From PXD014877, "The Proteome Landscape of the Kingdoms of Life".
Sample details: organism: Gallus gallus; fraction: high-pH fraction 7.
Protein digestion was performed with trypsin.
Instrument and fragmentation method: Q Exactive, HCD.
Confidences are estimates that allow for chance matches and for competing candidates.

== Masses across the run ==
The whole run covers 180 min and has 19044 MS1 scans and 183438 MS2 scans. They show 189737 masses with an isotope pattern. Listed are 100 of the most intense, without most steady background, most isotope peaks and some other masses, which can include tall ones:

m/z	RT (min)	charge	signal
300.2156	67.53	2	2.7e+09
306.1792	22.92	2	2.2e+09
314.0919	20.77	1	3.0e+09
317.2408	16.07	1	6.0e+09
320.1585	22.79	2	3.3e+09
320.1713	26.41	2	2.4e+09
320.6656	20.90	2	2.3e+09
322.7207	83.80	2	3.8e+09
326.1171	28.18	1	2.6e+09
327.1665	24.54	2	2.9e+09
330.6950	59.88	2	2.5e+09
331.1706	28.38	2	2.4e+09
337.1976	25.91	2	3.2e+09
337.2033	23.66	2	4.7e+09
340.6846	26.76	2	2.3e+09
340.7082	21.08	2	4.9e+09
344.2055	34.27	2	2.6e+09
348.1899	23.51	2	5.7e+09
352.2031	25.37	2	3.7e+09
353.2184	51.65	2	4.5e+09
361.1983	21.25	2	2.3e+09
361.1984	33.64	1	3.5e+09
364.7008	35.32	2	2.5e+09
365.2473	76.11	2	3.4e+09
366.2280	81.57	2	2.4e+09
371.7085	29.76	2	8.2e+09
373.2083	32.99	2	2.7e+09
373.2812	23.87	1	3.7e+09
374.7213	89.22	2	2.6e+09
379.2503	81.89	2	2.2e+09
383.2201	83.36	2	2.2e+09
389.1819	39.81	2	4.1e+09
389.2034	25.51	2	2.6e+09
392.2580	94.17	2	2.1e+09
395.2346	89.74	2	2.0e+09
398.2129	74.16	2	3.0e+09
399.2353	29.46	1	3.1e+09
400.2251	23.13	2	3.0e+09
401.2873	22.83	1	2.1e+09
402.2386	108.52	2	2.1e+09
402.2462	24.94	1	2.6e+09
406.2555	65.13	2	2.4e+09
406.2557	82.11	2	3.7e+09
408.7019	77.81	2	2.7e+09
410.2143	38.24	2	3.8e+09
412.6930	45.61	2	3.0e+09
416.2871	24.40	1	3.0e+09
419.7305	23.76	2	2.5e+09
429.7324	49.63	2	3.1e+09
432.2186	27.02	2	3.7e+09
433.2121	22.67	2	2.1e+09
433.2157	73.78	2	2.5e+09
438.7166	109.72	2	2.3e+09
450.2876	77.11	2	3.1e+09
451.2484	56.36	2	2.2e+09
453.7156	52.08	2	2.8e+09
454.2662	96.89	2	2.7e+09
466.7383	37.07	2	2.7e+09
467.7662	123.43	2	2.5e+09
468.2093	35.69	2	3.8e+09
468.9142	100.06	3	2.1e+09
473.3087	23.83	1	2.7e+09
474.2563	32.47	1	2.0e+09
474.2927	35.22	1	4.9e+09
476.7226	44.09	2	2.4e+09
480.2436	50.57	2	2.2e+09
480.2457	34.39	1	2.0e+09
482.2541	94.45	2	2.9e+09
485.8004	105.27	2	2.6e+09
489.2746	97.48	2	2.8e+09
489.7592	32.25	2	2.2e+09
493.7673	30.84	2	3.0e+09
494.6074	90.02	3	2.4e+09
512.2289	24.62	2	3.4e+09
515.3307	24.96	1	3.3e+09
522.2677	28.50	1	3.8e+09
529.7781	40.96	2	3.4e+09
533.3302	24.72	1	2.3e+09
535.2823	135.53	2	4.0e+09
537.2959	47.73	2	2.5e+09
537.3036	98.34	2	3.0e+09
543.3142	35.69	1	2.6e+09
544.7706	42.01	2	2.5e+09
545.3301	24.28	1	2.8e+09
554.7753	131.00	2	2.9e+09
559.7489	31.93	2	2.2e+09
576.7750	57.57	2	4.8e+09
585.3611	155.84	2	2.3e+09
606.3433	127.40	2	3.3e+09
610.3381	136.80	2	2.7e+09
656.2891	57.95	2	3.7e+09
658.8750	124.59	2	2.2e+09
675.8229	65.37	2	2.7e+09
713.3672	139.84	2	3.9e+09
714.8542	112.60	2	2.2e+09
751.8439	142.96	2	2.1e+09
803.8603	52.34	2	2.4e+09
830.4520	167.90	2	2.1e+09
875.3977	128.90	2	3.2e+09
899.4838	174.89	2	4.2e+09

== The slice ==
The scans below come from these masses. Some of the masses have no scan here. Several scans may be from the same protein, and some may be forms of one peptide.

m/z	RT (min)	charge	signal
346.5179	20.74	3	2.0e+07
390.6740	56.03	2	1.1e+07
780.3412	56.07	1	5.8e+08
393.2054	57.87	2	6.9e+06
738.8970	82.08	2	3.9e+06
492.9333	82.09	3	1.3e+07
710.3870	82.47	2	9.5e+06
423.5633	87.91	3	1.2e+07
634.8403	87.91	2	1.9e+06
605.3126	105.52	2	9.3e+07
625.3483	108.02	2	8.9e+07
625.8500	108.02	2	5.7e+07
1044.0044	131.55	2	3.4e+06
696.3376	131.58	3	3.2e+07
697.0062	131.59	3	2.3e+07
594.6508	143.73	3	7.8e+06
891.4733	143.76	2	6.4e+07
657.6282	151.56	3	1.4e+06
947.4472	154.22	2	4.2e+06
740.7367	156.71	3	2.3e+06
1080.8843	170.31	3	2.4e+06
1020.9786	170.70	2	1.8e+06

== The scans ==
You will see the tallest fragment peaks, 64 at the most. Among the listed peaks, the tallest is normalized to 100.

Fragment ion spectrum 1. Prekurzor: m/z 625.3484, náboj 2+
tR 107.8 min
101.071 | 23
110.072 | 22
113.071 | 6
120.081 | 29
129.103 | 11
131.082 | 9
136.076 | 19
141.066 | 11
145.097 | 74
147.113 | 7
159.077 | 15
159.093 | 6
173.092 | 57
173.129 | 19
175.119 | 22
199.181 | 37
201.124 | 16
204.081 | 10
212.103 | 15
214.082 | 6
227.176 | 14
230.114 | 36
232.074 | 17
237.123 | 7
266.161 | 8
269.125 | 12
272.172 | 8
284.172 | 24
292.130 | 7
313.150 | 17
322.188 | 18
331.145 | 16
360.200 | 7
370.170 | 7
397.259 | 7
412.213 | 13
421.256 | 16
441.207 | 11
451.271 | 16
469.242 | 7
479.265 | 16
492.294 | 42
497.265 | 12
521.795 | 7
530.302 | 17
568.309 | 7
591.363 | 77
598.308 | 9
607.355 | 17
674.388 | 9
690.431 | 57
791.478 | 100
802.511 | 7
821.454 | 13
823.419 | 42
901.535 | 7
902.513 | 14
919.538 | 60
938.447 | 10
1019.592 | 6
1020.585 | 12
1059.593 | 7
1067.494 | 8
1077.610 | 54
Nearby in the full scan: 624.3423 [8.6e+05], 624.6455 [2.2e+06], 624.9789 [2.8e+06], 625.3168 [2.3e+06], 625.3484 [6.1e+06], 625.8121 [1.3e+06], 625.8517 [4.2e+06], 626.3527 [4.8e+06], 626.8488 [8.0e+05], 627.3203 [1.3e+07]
Peptide: TAGTQTVVAVFR
How sure: near certain, 99%
From: Aladin WD repeat nucleoporin (AAAS, A0A8V1A1E1)
Peak annotations:
y1 175.12
y2 322.19
y3 421.26
y4 492.29
y5 591.36
y6 690.43
y7 791.48
y8 919.54
y9 1020.59
y10 1077.61
b2 173.09
b3 230.11
y8-H2O 901.54
y8-NH3 902.51
y8-H2O++ 451.27
y10-H2O 1059.59
y10-H2O++ 530.30
b3-H2O 212.10
b4-H2O 313.15
b5-H2O 441.21
a2 145.10
GT-CO internal 131.08
GT-H2O internal 141.07
GT internal 159.08
TV-CO internal 173.13
TV internal 201.12
imm Q 101.07
imm F 120.08

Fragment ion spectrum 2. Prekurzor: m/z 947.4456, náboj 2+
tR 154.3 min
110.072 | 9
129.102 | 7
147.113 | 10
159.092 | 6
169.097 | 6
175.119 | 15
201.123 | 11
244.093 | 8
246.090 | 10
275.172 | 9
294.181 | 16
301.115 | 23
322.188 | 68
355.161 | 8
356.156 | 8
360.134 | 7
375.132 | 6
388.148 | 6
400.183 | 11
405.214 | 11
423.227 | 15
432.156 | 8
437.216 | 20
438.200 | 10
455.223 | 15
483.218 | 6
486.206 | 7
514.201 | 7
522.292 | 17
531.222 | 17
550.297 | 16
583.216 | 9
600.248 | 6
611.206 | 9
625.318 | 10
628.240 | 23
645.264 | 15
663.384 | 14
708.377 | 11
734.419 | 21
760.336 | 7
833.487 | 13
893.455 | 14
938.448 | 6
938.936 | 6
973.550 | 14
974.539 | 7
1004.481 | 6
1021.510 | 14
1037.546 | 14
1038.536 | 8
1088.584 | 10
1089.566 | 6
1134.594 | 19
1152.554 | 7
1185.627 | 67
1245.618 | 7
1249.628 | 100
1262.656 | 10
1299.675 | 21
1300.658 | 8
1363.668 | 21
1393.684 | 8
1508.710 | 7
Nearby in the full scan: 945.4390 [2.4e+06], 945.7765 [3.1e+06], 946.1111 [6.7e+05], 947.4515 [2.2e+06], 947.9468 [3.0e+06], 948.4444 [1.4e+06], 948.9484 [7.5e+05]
Peptide: VGENMNPDGM[Oxidation]VALLDFR
How sure: near certain, 99%
From: Translationally-controlled tumor protein homolog (TPT1, P43347)
Peak annotations:
y1 175.12
y2 322.19
y3 437.22
y4 550.30
y5 663.38
y6 734.42
y7 833.49
y9 1037.55
y11 1249.63
y11++ 625.32
y12 1363.67
b4 400.18
b5 531.22
b6 645.26
y9-CH4SO 973.55
y11-CH4SO 1185.63
y12-CH4SO 1299.68
b5-NH3 514.20
b6-NH3 628.24
b14-CH4SO 1393.68
b15-CH4SO 1508.71
a2 129.10
precursor-H2O++ 938.45
precursor-NH3++ 938.94
EN internal 244.09
NM internal 246.09
GEN internal 301.12
NMN internal 360.13
ENM internal 375.13
GENM internal 432.16

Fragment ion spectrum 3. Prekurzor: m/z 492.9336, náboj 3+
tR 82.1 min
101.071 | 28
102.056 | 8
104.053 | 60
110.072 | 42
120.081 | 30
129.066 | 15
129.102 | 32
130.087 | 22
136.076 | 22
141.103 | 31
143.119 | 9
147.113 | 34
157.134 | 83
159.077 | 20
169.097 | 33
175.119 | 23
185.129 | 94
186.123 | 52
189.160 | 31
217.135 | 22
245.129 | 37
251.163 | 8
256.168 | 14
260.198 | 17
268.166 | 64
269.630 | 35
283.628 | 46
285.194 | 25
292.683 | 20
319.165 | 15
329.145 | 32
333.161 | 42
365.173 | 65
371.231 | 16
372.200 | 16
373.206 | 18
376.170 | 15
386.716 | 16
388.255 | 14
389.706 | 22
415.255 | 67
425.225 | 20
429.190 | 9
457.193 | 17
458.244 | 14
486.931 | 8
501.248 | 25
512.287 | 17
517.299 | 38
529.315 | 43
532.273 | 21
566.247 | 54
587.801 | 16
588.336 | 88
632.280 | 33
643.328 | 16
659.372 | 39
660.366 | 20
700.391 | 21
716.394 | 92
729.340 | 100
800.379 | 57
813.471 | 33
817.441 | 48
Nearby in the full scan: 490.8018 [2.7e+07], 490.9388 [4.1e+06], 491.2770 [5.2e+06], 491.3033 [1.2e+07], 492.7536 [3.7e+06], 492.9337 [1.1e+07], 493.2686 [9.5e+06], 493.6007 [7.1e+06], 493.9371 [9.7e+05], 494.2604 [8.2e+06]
Peptide: VK[Carbamidomethyl]PFMTGAAEQIK
How sure: toss-up, 60%
Close rivals: [Carbamidomethyl]-VKPFMTGAAEQIK [long shot, 15%]; something unlisted [long shot, 25%]
From: Translationally-controlled tumor protein homolog (TPT1, P43347) (or a close relative), if the peptide is right
Peak annotations, taking the likeliest candidate:
y1 147.11
y2 260.20
y3 388.26
y4 517.30
y5 588.34
y6 659.37
y7 716.39
y8 817.44
b2 285.19
b4 529.32
y1-H2O 129.10
y1-NH3 130.09
y3-NH3 371.23
y11-H2O++ 587.80
b2-NH3 268.17
b4-NH3 512.29
b5-NH3 643.33
b6-H2O++ 372.20
precursor-H2O+++ 486.93
AEQ internal 329.15
PFM internal 376.17
imm Q 101.07
imm E 102.06
imm M 104.05
imm F 120.08

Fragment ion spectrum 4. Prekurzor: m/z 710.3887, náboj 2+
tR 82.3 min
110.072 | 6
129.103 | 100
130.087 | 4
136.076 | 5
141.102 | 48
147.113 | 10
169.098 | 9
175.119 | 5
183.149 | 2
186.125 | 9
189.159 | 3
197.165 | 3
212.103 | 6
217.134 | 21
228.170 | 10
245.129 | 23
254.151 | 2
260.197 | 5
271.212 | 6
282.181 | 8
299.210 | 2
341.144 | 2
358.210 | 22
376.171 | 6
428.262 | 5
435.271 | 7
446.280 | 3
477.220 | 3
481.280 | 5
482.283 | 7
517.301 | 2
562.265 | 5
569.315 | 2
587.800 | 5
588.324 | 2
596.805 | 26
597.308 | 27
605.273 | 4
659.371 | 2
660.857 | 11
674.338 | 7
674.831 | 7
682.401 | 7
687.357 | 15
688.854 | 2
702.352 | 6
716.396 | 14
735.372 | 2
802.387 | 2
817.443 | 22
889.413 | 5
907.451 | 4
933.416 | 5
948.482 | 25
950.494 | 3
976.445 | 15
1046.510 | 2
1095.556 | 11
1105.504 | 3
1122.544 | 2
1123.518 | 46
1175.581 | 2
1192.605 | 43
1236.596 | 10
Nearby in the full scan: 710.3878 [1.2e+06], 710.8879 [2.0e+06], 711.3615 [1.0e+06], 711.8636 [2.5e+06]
Peptide: VKPFMTGAAEQIK
How sure: near certain, 99%
From: Translationally-controlled tumor protein homolog (TPT1, P43347) (or a close relative)
Peak annotations:
y1 147.11
y2 260.20
y4 517.30
y6 659.37
y7 716.40
y8 817.44
y9 948.48
y10 1095.56
y11 1192.61
y11++ 596.81
y12++ 660.86
b2 228.17
y1-H2O 129.10
y1-NH3 130.09
y11-NH3 1175.58
y11-H2O++ 587.80
b6-NH3 687.36
PFM internal 376.17
PFMT internal 477.22
PFMTGA internal 605.27
y11++ iso1 597.31

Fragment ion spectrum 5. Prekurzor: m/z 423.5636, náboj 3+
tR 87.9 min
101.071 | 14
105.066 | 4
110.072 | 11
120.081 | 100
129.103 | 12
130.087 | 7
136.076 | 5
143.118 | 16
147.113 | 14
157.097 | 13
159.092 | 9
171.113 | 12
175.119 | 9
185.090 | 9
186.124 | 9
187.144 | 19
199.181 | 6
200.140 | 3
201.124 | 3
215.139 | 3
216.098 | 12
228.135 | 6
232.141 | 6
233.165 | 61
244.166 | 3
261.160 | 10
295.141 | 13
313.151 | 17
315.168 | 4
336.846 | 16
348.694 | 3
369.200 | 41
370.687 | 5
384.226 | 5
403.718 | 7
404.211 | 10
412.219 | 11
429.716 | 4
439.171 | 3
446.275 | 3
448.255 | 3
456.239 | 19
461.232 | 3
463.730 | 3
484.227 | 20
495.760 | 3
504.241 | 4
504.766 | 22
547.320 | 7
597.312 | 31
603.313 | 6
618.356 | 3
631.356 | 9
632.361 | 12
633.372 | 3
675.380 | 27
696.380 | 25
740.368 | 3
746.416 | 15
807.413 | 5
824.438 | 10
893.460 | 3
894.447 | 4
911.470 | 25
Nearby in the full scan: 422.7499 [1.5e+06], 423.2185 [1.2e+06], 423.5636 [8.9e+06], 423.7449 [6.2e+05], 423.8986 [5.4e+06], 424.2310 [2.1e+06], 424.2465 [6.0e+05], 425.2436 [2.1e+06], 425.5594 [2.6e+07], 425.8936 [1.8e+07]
Peptide: FLPSQVIDHGR
How sure: near certain, 99%
From: Choline dehydrogenase (CHDH, A0A8V1ADH7)
Peak annotations:
y1 175.12
y2 232.14
y3 369.20
y4 484.23
y5 597.31
y6 696.38
y6++ 348.69
y7 824.44
y8 911.47
y8++ 456.24
y9++ 504.77
y9+++ 336.85
b2 261.16
y7-NH3 807.41
y7-H2O++ 403.72
y7-NH3++ 404.21
y8-H2O 893.46
y8-NH3 894.45
y9-H2O++ 495.76
a2 233.17
PS-CO internal 157.10
PS internal 185.09
QV-CO internal 200.14
SQ internal 216.10
QV internal 228.14
PSQ-H2O internal 295.14
PSQ internal 313.15
SQV internal 315.17
PSQV internal 412.22
imm Q 101.07
imm H 110.07
imm F 120.08

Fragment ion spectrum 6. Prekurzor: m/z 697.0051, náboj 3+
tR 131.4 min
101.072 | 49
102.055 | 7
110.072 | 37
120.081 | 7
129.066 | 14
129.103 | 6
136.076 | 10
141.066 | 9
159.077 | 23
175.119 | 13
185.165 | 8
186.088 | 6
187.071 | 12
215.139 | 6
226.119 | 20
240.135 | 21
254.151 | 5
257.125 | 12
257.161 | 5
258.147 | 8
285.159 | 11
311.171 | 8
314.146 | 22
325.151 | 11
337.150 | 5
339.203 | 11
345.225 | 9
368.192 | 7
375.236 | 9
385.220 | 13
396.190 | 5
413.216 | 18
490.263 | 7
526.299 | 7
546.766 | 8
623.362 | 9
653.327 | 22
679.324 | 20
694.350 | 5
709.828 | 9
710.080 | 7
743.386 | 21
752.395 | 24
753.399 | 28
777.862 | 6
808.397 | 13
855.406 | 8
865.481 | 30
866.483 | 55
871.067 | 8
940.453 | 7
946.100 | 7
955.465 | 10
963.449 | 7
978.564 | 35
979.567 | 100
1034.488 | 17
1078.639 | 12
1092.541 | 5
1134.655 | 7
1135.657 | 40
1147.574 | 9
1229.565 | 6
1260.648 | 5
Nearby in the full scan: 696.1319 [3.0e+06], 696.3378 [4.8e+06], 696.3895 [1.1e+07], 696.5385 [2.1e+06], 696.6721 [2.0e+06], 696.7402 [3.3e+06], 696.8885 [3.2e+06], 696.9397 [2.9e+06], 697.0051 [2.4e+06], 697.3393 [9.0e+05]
Peptide: GEQSAEPQLIAFHPC[Carbamidomethyl]FQK picked at isotope +2
How sure: very likely, 90%
From: Aladin WD repeat nucleoporin (AAAS, A0A8V1A1E1)
Peak annotations:
y5 679.32
y7 963.45
y8 1034.49
y9 1147.57
y10 1260.65
y12++ 743.39
b2 187.07
y1-H2O 129.10
y2-H2O 257.16
y2-NH3 258.15
a2 159.08
imm Q 101.07
imm E 102.06
imm H 110.07
imm F 120.08

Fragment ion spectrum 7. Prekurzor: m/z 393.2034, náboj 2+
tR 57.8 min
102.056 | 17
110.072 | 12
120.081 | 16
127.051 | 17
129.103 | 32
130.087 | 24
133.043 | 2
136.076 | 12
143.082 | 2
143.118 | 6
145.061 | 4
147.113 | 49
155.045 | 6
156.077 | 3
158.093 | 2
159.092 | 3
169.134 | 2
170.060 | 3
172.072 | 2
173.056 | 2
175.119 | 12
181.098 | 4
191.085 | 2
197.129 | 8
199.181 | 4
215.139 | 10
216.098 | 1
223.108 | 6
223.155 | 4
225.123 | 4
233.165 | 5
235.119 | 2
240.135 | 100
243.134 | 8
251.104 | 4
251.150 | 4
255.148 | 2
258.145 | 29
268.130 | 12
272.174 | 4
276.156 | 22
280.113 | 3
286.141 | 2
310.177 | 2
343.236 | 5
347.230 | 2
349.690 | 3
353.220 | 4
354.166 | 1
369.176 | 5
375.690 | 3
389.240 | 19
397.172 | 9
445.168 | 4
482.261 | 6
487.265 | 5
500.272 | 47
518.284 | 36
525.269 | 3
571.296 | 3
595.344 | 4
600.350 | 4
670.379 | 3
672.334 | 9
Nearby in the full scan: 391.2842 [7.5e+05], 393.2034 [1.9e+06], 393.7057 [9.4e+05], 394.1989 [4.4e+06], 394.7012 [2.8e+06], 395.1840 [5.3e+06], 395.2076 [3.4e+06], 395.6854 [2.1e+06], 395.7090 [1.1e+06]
Peptide: DGLE[Dehydrated]IEK
How sure: very likely, 85%
Close rivals: something unlisted [long shot, 15%]
From: Translationally-controlled tumor protein homolog (TPT1, P43347) (or a close relative)
Peak annotations:
y1 147.11
y2 276.16
y3 389.24
y4 500.27
y6 670.38
b2 173.06
b3 286.14
b4 397.17
y1-H2O 129.10
y1-NH3 130.09
y4-H2O 482.26
y5-H2O 595.34
b2-H2O 155.05
b3-H2O 268.13
a2 145.06
a3 258.15
a4 369.18
E[Dehydrated]IE internal 354.17
imm E 102.06

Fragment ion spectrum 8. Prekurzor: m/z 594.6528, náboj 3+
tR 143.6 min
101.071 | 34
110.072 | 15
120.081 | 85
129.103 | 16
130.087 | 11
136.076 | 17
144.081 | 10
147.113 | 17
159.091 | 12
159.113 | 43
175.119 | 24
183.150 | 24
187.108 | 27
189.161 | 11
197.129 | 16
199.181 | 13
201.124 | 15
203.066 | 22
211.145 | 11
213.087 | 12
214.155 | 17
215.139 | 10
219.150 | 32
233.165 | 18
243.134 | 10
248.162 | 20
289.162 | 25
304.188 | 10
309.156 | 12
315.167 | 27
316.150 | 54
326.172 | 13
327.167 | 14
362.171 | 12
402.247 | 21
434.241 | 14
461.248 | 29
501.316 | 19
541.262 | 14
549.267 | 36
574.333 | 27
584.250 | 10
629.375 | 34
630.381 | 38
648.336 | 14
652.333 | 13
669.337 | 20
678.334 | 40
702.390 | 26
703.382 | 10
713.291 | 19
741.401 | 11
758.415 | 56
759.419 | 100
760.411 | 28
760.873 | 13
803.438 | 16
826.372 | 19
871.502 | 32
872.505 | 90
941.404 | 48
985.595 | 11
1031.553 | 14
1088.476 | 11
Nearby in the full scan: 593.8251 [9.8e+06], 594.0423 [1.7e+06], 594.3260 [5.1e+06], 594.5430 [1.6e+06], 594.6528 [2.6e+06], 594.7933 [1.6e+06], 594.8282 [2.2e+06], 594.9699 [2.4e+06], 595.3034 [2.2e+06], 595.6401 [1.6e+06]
Peptide: VDPTQPIDLTQLTNAR
How sure: very likely, 90%
From: Large ribosomal subunit protein uL15m (MRPL15, Q5ZKT8)
Peak annotations:
y1 175.12
y4 461.25
y5 574.33
y6 702.39
y7 803.44
y9 1031.55
b5 541.26
a2 187.11
imm Q 101.07
Probable co-eluting peptide: SDILEQVLNR [z=2] - b2 203.07, y2 289.16, b3 316.15, y3 402.25, y4 501.32, y5 629.38, y6 758.42, y7 871.50

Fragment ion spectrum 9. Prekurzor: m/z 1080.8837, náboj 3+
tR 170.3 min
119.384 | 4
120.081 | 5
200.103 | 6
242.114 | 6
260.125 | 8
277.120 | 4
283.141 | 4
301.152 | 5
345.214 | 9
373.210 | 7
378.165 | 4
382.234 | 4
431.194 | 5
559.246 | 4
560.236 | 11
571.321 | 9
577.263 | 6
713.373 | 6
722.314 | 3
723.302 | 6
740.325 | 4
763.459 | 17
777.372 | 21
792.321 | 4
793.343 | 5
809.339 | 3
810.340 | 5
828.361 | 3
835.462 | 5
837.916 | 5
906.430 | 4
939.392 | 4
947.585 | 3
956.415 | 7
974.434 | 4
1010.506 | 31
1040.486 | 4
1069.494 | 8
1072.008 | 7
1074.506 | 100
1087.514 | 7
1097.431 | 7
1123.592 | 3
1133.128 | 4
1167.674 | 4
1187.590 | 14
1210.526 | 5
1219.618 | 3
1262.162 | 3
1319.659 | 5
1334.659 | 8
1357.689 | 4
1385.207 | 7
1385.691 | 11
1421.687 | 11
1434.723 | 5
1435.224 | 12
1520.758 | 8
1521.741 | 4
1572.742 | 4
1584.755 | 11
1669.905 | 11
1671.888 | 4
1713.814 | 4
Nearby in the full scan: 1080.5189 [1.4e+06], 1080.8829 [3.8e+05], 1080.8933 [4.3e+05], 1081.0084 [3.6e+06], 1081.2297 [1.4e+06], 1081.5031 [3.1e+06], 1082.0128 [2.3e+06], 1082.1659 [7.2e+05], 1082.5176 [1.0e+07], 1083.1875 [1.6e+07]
Peptide: none found

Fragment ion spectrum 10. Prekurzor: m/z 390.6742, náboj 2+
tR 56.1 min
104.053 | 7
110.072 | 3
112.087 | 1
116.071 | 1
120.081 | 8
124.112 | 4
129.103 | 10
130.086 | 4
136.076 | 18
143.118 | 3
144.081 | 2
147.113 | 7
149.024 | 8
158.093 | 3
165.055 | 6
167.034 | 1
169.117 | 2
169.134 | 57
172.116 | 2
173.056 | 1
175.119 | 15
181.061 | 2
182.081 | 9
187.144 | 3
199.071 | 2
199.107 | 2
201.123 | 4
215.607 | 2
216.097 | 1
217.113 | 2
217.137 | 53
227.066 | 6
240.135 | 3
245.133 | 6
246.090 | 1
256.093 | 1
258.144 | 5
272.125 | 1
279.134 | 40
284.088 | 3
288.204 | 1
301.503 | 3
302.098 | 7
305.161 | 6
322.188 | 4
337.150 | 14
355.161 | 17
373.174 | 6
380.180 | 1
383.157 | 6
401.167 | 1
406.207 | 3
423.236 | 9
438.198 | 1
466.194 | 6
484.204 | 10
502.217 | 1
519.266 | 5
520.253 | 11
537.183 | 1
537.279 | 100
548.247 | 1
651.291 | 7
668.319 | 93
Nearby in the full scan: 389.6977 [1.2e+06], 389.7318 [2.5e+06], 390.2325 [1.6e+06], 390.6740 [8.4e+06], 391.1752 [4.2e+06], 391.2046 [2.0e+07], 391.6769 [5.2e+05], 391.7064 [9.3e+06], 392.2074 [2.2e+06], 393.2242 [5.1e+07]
Peptide: EDGVTPY
How sure: near certain, 98%
From: Translationally-controlled tumor protein homolog (TPT1, P43347)
Peak annotations:
y1 182.08
y2 279.13
y3 380.18
b3 302.10
b4 401.17
b5 502.22
b2-H2O 227.07
b3-H2O 284.09
b4-H2O 383.16
b5-H2O 484.20
a4 373.17
imm Y 136.08

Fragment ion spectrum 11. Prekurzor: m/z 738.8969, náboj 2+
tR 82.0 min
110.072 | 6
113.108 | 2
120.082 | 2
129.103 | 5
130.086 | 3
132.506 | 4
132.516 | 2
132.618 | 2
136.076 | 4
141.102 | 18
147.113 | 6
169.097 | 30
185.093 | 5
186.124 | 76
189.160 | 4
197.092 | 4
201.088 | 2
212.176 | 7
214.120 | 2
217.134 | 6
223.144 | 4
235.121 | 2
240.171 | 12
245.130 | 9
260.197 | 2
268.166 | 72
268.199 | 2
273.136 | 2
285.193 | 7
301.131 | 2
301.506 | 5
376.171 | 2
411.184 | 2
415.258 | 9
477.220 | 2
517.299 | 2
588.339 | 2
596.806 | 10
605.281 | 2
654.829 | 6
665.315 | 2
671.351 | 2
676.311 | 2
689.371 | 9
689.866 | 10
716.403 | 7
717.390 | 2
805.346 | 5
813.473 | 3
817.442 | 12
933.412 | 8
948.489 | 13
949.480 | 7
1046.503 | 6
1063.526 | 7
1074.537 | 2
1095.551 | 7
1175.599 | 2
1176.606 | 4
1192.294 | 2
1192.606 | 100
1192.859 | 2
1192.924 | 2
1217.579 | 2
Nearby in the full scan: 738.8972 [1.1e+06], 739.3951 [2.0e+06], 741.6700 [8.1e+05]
Against scan 4, the neutral mass is about 57.02 Da heavier. Recurring here: scan 4's y2, y4, y7, y8, y9, y10, y11 and y11++. Moved by the same mass, divided by the ion's charge: that scan's b2 to 285.19, y12++ to 689.37.
Peptide: VK[Carbamidomethyl]PFMTGAAEQIK
How sure: likely, 75%
Close rivals: something unlisted [long shot, 25%]
From: Translationally-controlled tumor protein homolog (TPT1, P43347) (or a close relative), if the peptide is right
Peak annotations:
y1 147.11
y2 260.20
y4 517.30
y5 588.34
y7 716.40
y8 817.44
y9 948.49
y10 1095.55
y11 1192.61
y11++ 596.81
y12++ 689.37
b2 285.19
y1-H2O 129.10
y1-NH3 130.09
b2-NH3 268.17
AE internal 201.09
PF-CO internal 217.13
PF internal 245.13
PFM internal 376.17
PFMT internal 477.22
PFMTGA internal 605.28
imm F 120.08

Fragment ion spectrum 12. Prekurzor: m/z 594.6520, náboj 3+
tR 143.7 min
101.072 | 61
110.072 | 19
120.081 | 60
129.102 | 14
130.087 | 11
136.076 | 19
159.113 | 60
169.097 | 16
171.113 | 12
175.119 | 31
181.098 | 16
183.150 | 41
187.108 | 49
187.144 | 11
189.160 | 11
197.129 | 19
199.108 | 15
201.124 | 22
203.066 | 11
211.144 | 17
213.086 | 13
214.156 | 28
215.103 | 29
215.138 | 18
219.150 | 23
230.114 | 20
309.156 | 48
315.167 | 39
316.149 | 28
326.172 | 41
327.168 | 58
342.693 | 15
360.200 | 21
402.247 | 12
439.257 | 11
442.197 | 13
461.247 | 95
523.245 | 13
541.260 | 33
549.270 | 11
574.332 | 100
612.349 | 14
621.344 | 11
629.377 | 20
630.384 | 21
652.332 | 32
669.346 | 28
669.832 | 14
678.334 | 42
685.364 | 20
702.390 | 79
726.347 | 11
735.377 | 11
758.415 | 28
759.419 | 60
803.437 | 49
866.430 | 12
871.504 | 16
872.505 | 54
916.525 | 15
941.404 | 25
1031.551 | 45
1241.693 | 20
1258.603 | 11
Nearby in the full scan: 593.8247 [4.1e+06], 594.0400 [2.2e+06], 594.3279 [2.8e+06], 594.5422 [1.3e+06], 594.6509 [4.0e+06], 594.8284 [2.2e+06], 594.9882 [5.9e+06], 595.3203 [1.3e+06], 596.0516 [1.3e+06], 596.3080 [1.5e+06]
Same precursor as scan 8 and at about the same time. Shared peaks include that scan's b5, y1, y4, y5, y6, y7 and y9.
Peptide: VDPTQPIDLTQLTNAR
How sure: near certain, 99%
From: Large ribosomal subunit protein uL15m (MRPL15, Q5ZKT8)
Peak annotations:
y1 175.12
y3 360.20
y4 461.25
y5 574.33
y6 702.39
y7 803.44
y8 916.53
y9 1031.55
y11 1241.69
y11++ 621.34
b2 215.10
b5 541.26
b8 866.43
y6-H2O++ 342.69
y11-H2O++ 612.35
a2 187.11
PTQ-H2O internal 309.16
PID internal 326.17
PTQ internal 327.17
PIDL internal 439.26
DPTQ internal 442.20
PTQPID internal 652.33
imm Q 101.07
Probable co-eluting peptide: SDILEQVLNR [z=2] - b2 203.07, b3 316.15, y3 402.25, y5 629.38, y6 758.42, y7 871.50

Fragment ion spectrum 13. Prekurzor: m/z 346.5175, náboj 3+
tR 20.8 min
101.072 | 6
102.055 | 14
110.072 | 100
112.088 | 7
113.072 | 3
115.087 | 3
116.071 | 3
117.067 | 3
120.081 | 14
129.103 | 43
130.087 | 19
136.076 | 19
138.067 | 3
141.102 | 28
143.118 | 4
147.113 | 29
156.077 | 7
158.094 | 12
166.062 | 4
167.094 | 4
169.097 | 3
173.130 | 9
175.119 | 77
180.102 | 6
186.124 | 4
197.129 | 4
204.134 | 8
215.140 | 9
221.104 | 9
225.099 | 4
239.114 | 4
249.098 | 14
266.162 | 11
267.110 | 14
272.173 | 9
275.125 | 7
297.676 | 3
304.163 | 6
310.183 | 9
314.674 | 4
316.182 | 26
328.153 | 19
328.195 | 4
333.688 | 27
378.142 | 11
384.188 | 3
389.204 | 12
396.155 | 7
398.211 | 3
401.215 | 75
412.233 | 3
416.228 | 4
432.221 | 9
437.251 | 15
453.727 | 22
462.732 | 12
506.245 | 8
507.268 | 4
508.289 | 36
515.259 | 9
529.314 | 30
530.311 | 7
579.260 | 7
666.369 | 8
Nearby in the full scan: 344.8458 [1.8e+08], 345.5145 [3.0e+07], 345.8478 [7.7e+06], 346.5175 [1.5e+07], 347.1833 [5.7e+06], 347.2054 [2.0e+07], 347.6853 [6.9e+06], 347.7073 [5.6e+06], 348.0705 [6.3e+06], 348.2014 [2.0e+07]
Peptide: LEEHKPER
How sure: near certain, 99%
From: Translationally-controlled tumor protein homolog (TPT1, P43347)
Peak annotations:
y1 175.12
y2 304.16
y3 401.22
y4 529.31
y5 666.37
y5++ 333.69
y6++ 398.21
y7++ 462.73
b7++ 432.22
y1-NH3 158.09
y3-NH3 384.19
y6-H2O++ 389.20
y7-H2O++ 453.73
a2 215.14
EH-CO internal 239.11
EH-H2O internal 249.10
HK internal 266.16
EH internal 267.11
EEH-H2O internal 378.14
EEH internal 396.16
imm E 102.06
imm H 110.07
imm R-NH3 112.09

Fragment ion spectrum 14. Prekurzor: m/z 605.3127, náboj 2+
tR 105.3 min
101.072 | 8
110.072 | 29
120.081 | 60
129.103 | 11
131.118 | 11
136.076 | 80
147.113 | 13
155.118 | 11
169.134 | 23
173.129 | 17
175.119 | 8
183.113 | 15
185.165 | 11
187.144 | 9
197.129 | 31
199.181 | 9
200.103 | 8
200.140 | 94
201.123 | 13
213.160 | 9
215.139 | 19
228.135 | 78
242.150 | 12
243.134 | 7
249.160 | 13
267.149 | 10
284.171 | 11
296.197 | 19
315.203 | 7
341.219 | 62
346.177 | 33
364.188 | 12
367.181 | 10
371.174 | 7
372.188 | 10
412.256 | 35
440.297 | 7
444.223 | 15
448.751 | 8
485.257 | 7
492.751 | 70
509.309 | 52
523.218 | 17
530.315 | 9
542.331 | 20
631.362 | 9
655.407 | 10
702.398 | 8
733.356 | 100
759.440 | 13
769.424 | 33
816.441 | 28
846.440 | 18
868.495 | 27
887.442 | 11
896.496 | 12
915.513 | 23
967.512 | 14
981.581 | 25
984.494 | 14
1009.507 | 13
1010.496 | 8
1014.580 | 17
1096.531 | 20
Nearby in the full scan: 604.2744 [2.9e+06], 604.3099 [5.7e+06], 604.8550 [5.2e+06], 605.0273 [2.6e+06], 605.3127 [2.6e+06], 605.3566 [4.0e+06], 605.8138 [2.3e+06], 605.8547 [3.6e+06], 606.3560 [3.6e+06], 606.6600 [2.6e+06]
Peptide: ISYLPIC[Carbamidomethyl]SEK
How sure: very likely, 95%
From: OCIA domain-containing protein 1 (OCIAD2, A0A8V0YX92)
Peak annotations:
y1 147.11
y4 523.22
y6 733.36
y6++ 367.18
y7 846.44
y8 1009.51
y9 1096.53
b2 201.12
b3 364.19
y1-H2O 129.10
b2-H2O 183.11
b3-H2O 346.18
a2 173.13
PIC[Carbamidomethyl] internal 371.17
imm Y 136.08

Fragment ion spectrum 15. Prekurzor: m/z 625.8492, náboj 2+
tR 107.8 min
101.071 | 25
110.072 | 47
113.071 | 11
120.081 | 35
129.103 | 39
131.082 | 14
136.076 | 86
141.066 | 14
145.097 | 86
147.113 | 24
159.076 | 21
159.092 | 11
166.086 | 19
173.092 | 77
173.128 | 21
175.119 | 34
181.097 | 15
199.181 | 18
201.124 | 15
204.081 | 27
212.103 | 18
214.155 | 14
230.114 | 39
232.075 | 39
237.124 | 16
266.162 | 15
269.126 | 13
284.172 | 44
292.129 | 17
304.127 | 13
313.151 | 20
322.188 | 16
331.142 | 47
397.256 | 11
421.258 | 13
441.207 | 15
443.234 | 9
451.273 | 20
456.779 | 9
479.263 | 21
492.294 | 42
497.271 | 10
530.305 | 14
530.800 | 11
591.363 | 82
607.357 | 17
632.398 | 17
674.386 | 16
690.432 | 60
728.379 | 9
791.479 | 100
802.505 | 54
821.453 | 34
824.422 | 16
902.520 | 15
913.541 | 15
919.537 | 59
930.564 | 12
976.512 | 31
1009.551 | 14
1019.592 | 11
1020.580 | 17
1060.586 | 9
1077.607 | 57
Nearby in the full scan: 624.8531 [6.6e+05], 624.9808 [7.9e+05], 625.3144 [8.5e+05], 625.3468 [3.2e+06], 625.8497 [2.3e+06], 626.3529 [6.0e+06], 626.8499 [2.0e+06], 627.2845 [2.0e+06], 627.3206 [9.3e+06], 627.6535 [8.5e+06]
Peptide: TAGTQTVVAVFR picked at isotope +1
How sure: near certain, 99%
From: Aladin WD repeat nucleoporin (AAAS, A0A8V1A1E1)
Peak annotations:
y1 175.12
y2 322.19
y3 421.26
y4 492.29
y5 591.36
y6 690.43
y7 791.48
y8 919.54
y9 1020.58
y10 1077.61
b2 173.09
b3 230.11
y10-NH3 1060.59
y10-H2O++ 530.31
b3-H2O 212.10
b4-H2O 313.15
b5-H2O 441.21
a2 145.10
GT-CO internal 131.08
GT-H2O internal 141.07
GT internal 159.08
TV-CO internal 173.13
TV internal 201.12
imm Q 101.07
imm F 120.08

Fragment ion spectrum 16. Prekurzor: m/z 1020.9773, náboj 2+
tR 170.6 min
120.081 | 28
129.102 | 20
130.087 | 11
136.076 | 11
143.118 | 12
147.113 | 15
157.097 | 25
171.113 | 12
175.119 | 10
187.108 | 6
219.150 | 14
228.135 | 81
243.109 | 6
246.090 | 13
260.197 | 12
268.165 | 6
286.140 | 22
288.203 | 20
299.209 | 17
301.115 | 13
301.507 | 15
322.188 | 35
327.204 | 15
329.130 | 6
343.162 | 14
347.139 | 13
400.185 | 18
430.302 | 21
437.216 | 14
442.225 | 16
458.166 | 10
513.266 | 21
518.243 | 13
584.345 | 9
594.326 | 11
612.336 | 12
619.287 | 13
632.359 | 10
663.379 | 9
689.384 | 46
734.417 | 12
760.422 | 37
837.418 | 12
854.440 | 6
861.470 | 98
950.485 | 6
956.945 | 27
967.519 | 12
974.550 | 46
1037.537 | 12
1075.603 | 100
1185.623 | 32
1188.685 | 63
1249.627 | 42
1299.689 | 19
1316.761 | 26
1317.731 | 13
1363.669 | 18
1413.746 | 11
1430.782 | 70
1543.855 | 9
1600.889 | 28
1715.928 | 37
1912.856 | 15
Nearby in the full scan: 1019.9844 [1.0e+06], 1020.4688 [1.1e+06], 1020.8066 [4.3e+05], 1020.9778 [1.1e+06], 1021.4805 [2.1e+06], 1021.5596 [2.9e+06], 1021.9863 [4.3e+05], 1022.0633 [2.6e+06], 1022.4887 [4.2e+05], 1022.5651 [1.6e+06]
Against scan 2, this peptide measures about 147.06 Da heavier. The peaks in common include that scan's y1, y2, y3, y5, y6, y9, y11 and y12.
Peptide: FVGENMNPDGM[Oxidation]VALLDFR
How sure: very likely, 90%
From: Translationally-controlled tumor protein homolog (TPT1, P43347)
Peak annotations:
y1 175.12
y2 322.19
y3 437.22
y5 663.38
y6 734.42
y9 1037.54
y11 1249.63
y12 1363.67
y11-CH4SO 1185.62
a2 219.15
imm F 120.08

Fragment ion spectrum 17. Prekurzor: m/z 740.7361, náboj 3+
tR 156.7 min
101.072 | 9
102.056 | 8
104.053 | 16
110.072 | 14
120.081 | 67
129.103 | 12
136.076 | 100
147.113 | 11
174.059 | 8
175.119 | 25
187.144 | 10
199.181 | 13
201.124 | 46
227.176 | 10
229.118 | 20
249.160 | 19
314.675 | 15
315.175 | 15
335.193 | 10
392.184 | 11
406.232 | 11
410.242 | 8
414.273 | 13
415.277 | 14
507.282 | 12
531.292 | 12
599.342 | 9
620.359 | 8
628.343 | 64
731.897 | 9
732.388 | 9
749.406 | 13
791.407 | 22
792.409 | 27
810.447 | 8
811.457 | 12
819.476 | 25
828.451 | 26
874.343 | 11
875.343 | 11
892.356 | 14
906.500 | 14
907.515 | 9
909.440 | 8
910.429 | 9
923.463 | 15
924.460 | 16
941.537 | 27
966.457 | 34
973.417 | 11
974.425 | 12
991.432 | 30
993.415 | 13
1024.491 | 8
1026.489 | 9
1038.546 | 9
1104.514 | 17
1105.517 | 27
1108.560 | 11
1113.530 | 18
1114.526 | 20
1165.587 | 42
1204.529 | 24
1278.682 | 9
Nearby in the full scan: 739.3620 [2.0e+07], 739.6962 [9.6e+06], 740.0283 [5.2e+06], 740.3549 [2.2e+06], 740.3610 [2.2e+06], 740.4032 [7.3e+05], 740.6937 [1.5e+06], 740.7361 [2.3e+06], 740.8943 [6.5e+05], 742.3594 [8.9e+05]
Peptide: unassigned

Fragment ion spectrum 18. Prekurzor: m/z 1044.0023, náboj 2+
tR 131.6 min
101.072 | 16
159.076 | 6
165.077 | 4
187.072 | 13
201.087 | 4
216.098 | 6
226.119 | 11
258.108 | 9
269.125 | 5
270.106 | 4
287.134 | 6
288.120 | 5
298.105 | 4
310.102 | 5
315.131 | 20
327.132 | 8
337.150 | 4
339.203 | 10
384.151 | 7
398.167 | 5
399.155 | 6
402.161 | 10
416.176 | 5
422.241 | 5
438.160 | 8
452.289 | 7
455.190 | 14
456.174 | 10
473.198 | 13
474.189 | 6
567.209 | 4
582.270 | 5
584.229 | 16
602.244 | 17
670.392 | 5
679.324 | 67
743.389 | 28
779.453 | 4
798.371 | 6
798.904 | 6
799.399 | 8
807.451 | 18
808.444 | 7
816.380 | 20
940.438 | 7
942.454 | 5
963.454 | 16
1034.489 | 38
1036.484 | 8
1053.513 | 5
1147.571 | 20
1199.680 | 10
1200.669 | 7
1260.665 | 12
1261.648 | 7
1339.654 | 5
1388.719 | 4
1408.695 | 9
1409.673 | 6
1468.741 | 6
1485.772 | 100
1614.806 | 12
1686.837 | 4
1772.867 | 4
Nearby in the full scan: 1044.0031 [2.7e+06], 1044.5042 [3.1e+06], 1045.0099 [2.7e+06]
Peptide: GEQSAEPQLIAFHPC[Carbamidomethyl]FQK
How sure: near certain, 99%
From: Aladin WD repeat nucleoporin (AAAS, A0A8V1A1E1)
Peak annotations:
y3 422.24
y4 582.27
y5 679.32
y6 816.38
y7 963.45
y8 1034.49
y9 1147.57
y10 1260.67
y11 1388.72
y12 1485.77
y12++ 743.39
y13 1614.81
y15 1772.87
b2 187.07
b3 315.13
b4 402.16
b5 473.20
b6 602.24
b9 940.44
b10 1053.51
b13 1408.70
y12-NH3 1468.74
y13-H2O++ 798.90
y13-NH3++ 799.40
y16-NH3++ 942.45
b3-NH3 298.11
b4-H2O 384.15
b5-H2O 455.19
b5-NH3 456.17
b6-H2O 584.23
b10-NH3 1036.48
a2 159.08
a3 287.13
AE internal 201.09
QS internal 216.10
PQ internal 226.12
EQ internal 258.11
SAE-H2O internal 270.11
SAE internal 288.12
PQL internal 339.20
EQSA internal 416.18
PQLI internal 452.29
PQLIAF internal 670.39
imm Q 101.07

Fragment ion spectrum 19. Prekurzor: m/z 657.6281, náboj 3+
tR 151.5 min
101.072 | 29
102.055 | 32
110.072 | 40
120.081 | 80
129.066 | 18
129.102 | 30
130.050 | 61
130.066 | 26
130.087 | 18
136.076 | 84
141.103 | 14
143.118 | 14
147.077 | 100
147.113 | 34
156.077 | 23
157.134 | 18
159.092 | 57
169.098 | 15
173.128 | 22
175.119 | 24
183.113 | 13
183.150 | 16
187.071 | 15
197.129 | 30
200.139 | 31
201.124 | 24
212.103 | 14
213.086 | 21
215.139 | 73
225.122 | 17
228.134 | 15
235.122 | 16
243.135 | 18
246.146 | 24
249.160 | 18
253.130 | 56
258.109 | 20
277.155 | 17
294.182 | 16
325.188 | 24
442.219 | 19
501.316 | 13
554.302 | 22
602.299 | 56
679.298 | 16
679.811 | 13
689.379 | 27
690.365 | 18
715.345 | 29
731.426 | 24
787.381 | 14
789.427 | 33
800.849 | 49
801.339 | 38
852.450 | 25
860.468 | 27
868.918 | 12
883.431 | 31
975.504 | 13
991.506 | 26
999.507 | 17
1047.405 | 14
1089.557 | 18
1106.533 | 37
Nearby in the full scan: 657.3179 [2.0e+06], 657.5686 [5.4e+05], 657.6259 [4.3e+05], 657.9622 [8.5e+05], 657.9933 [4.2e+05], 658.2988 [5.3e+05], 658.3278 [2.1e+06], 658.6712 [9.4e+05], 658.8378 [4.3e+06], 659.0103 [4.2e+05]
Peptide: EGAIGWDYDHC[Carbamidomethyl]LPYFK
How sure: very likely, 90%
From: Choline dehydrogenase (CHDH, A0A8V1ADH7)
Peak annotations:
y1 147.11
y2 294.18
y4 554.30
y10++ 679.30
y12++ 800.85
b2 187.07
b3 258.11
y1-H2O 129.10
y1-NH3 130.09
y2-NH3 277.16
a1 102.06
imm H 110.07
imm F 120.08
imm Y 136.08
imm W 159.09

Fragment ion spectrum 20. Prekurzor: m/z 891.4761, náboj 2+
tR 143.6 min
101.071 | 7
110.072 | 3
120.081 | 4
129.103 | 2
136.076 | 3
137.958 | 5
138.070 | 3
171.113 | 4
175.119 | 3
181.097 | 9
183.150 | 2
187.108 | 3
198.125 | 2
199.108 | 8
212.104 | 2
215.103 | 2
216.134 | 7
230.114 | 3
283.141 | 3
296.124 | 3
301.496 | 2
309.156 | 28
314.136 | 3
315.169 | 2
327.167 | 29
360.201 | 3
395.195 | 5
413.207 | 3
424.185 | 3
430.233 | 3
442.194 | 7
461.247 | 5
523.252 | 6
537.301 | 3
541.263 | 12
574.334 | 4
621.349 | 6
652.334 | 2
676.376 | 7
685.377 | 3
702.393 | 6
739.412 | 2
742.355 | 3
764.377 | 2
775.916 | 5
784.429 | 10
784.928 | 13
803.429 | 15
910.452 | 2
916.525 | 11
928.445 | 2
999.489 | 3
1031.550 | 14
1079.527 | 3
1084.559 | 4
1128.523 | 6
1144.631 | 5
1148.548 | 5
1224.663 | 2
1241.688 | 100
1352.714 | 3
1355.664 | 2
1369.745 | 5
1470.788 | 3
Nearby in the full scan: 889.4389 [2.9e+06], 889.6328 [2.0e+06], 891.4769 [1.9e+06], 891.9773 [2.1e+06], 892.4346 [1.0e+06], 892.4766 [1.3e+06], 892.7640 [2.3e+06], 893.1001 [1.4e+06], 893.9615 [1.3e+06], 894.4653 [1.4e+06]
Same neutral mass as scan 8, at another charge and at about the same time. Recurring here: that scan's b5, y1, y4, y5, y6 and y9.
Peptide: VDPTQPIDLTQLTNAR
How sure: near certain, 99%
From: Large ribosomal subunit protein uL15m (MRPL15, Q5ZKT8)
Peak annotations:
y1 175.12
y3 360.20
y4 461.25
y5 574.33
y6 702.39
y8 916.53
y9 1031.55
y10 1144.63
y11 1241.69
y11++ 621.35
y12 1369.75
y12++ 685.38
y13 1470.79
y14++ 784.43
b2 215.10
b4 413.21
b5 541.26
y11-NH3 1224.66
y12-NH3 1352.71
y12-H2O++ 676.38
y14-NH3++ 775.92
b4-H2O 395.20
b5-H2O 523.25
a2 187.11
PT-CO internal 171.11
PT-H2O internal 181.10
PT internal 199.11
TQ-H2O internal 212.10
TQ internal 230.11
DPT-H2O internal 296.12
PTQ-H2O internal 309.16
DPT internal 314.14
PTQ internal 327.17
DPTQ internal 442.19
PTQPI internal 537.30
PTQPID internal 652.33
imm Q 101.07
y14++ iso1 784.93

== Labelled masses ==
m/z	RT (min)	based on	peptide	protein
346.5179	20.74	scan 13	LEEHKPER	TPT1
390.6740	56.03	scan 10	EDGVTPY	TPT1
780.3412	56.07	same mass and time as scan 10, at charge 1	EDGVTPY	TPT1
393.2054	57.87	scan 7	DGLE[Dehydrated]IEK	TPT1 (or a close relative)
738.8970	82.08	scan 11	VK[Carbamidomethyl]PFMTGAAEQIK (uncertain)	TPT1 (or a close relative), if the peptide is right
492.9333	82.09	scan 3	VK[Carbamidomethyl]PFMTGAAEQIK (uncertain)	TPT1 (or a close relative), if the peptide is right
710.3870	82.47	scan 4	VKPFMTGAAEQIK	TPT1 (or a close relative)
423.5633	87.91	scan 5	FLPSQVIDHGR	CHDH
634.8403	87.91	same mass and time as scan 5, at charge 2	FLPSQVIDHGR	CHDH
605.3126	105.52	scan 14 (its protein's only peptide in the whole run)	ISYLPIC[Carbamidomethyl]SEK	OCIAD2 (rests on one peptide)
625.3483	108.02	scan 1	TAGTQTVVAVFR	AAAS
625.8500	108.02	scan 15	TAGTQTVVAVFR picked at isotope +1	AAAS
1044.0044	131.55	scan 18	GEQSAEPQLIAFHPC[Carbamidomethyl]FQK	AAAS
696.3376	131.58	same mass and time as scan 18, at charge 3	GEQSAEPQLIAFHPC[Carbamidomethyl]FQK	AAAS
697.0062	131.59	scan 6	GEQSAEPQLIAFHPC[Carbamidomethyl]FQK picked at isotope +2	AAAS
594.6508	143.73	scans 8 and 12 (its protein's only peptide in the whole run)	VDPTQPIDLTQLTNAR	MRPL15 (rests on one peptide)
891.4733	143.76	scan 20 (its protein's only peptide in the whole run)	VDPTQPIDLTQLTNAR	MRPL15 (rests on one peptide)
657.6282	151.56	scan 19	EGAIGWDYDHC[Carbamidomethyl]LPYFK	CHDH
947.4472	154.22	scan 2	VGENMNPDGM[Oxidation]VALLDFR	TPT1
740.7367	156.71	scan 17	unknown	-
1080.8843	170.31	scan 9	unknown	-
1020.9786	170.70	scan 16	FVGENMNPDGM[Oxidation]VALLDFR	TPT1

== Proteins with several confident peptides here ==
- Scans 1, 6, 15 and 18: 2 peptides of Aladin WD repeat nucleoporin (AAAS, A0A8V1A1E1). These scans cover residues 468-479 and 496-513 of its 565 residues.
- Scans 2, 4, 7, 10, 13 and 16: 6 peptides of Translationally-controlled tumor protein homolog (TPT1, P43347). These scans cover residues 103-123, 135-159 and 165-171 of its 172 residues. 2 of the peptides could also come from a close relative. Scans 3 and 11 may belong here too.
- Scans 5 and 19: 2 peptides of Choline dehydrogenase (CHDH, A0A8V1ADH7). These scans cover residues 275-290 and 524-534 of its 716 residues.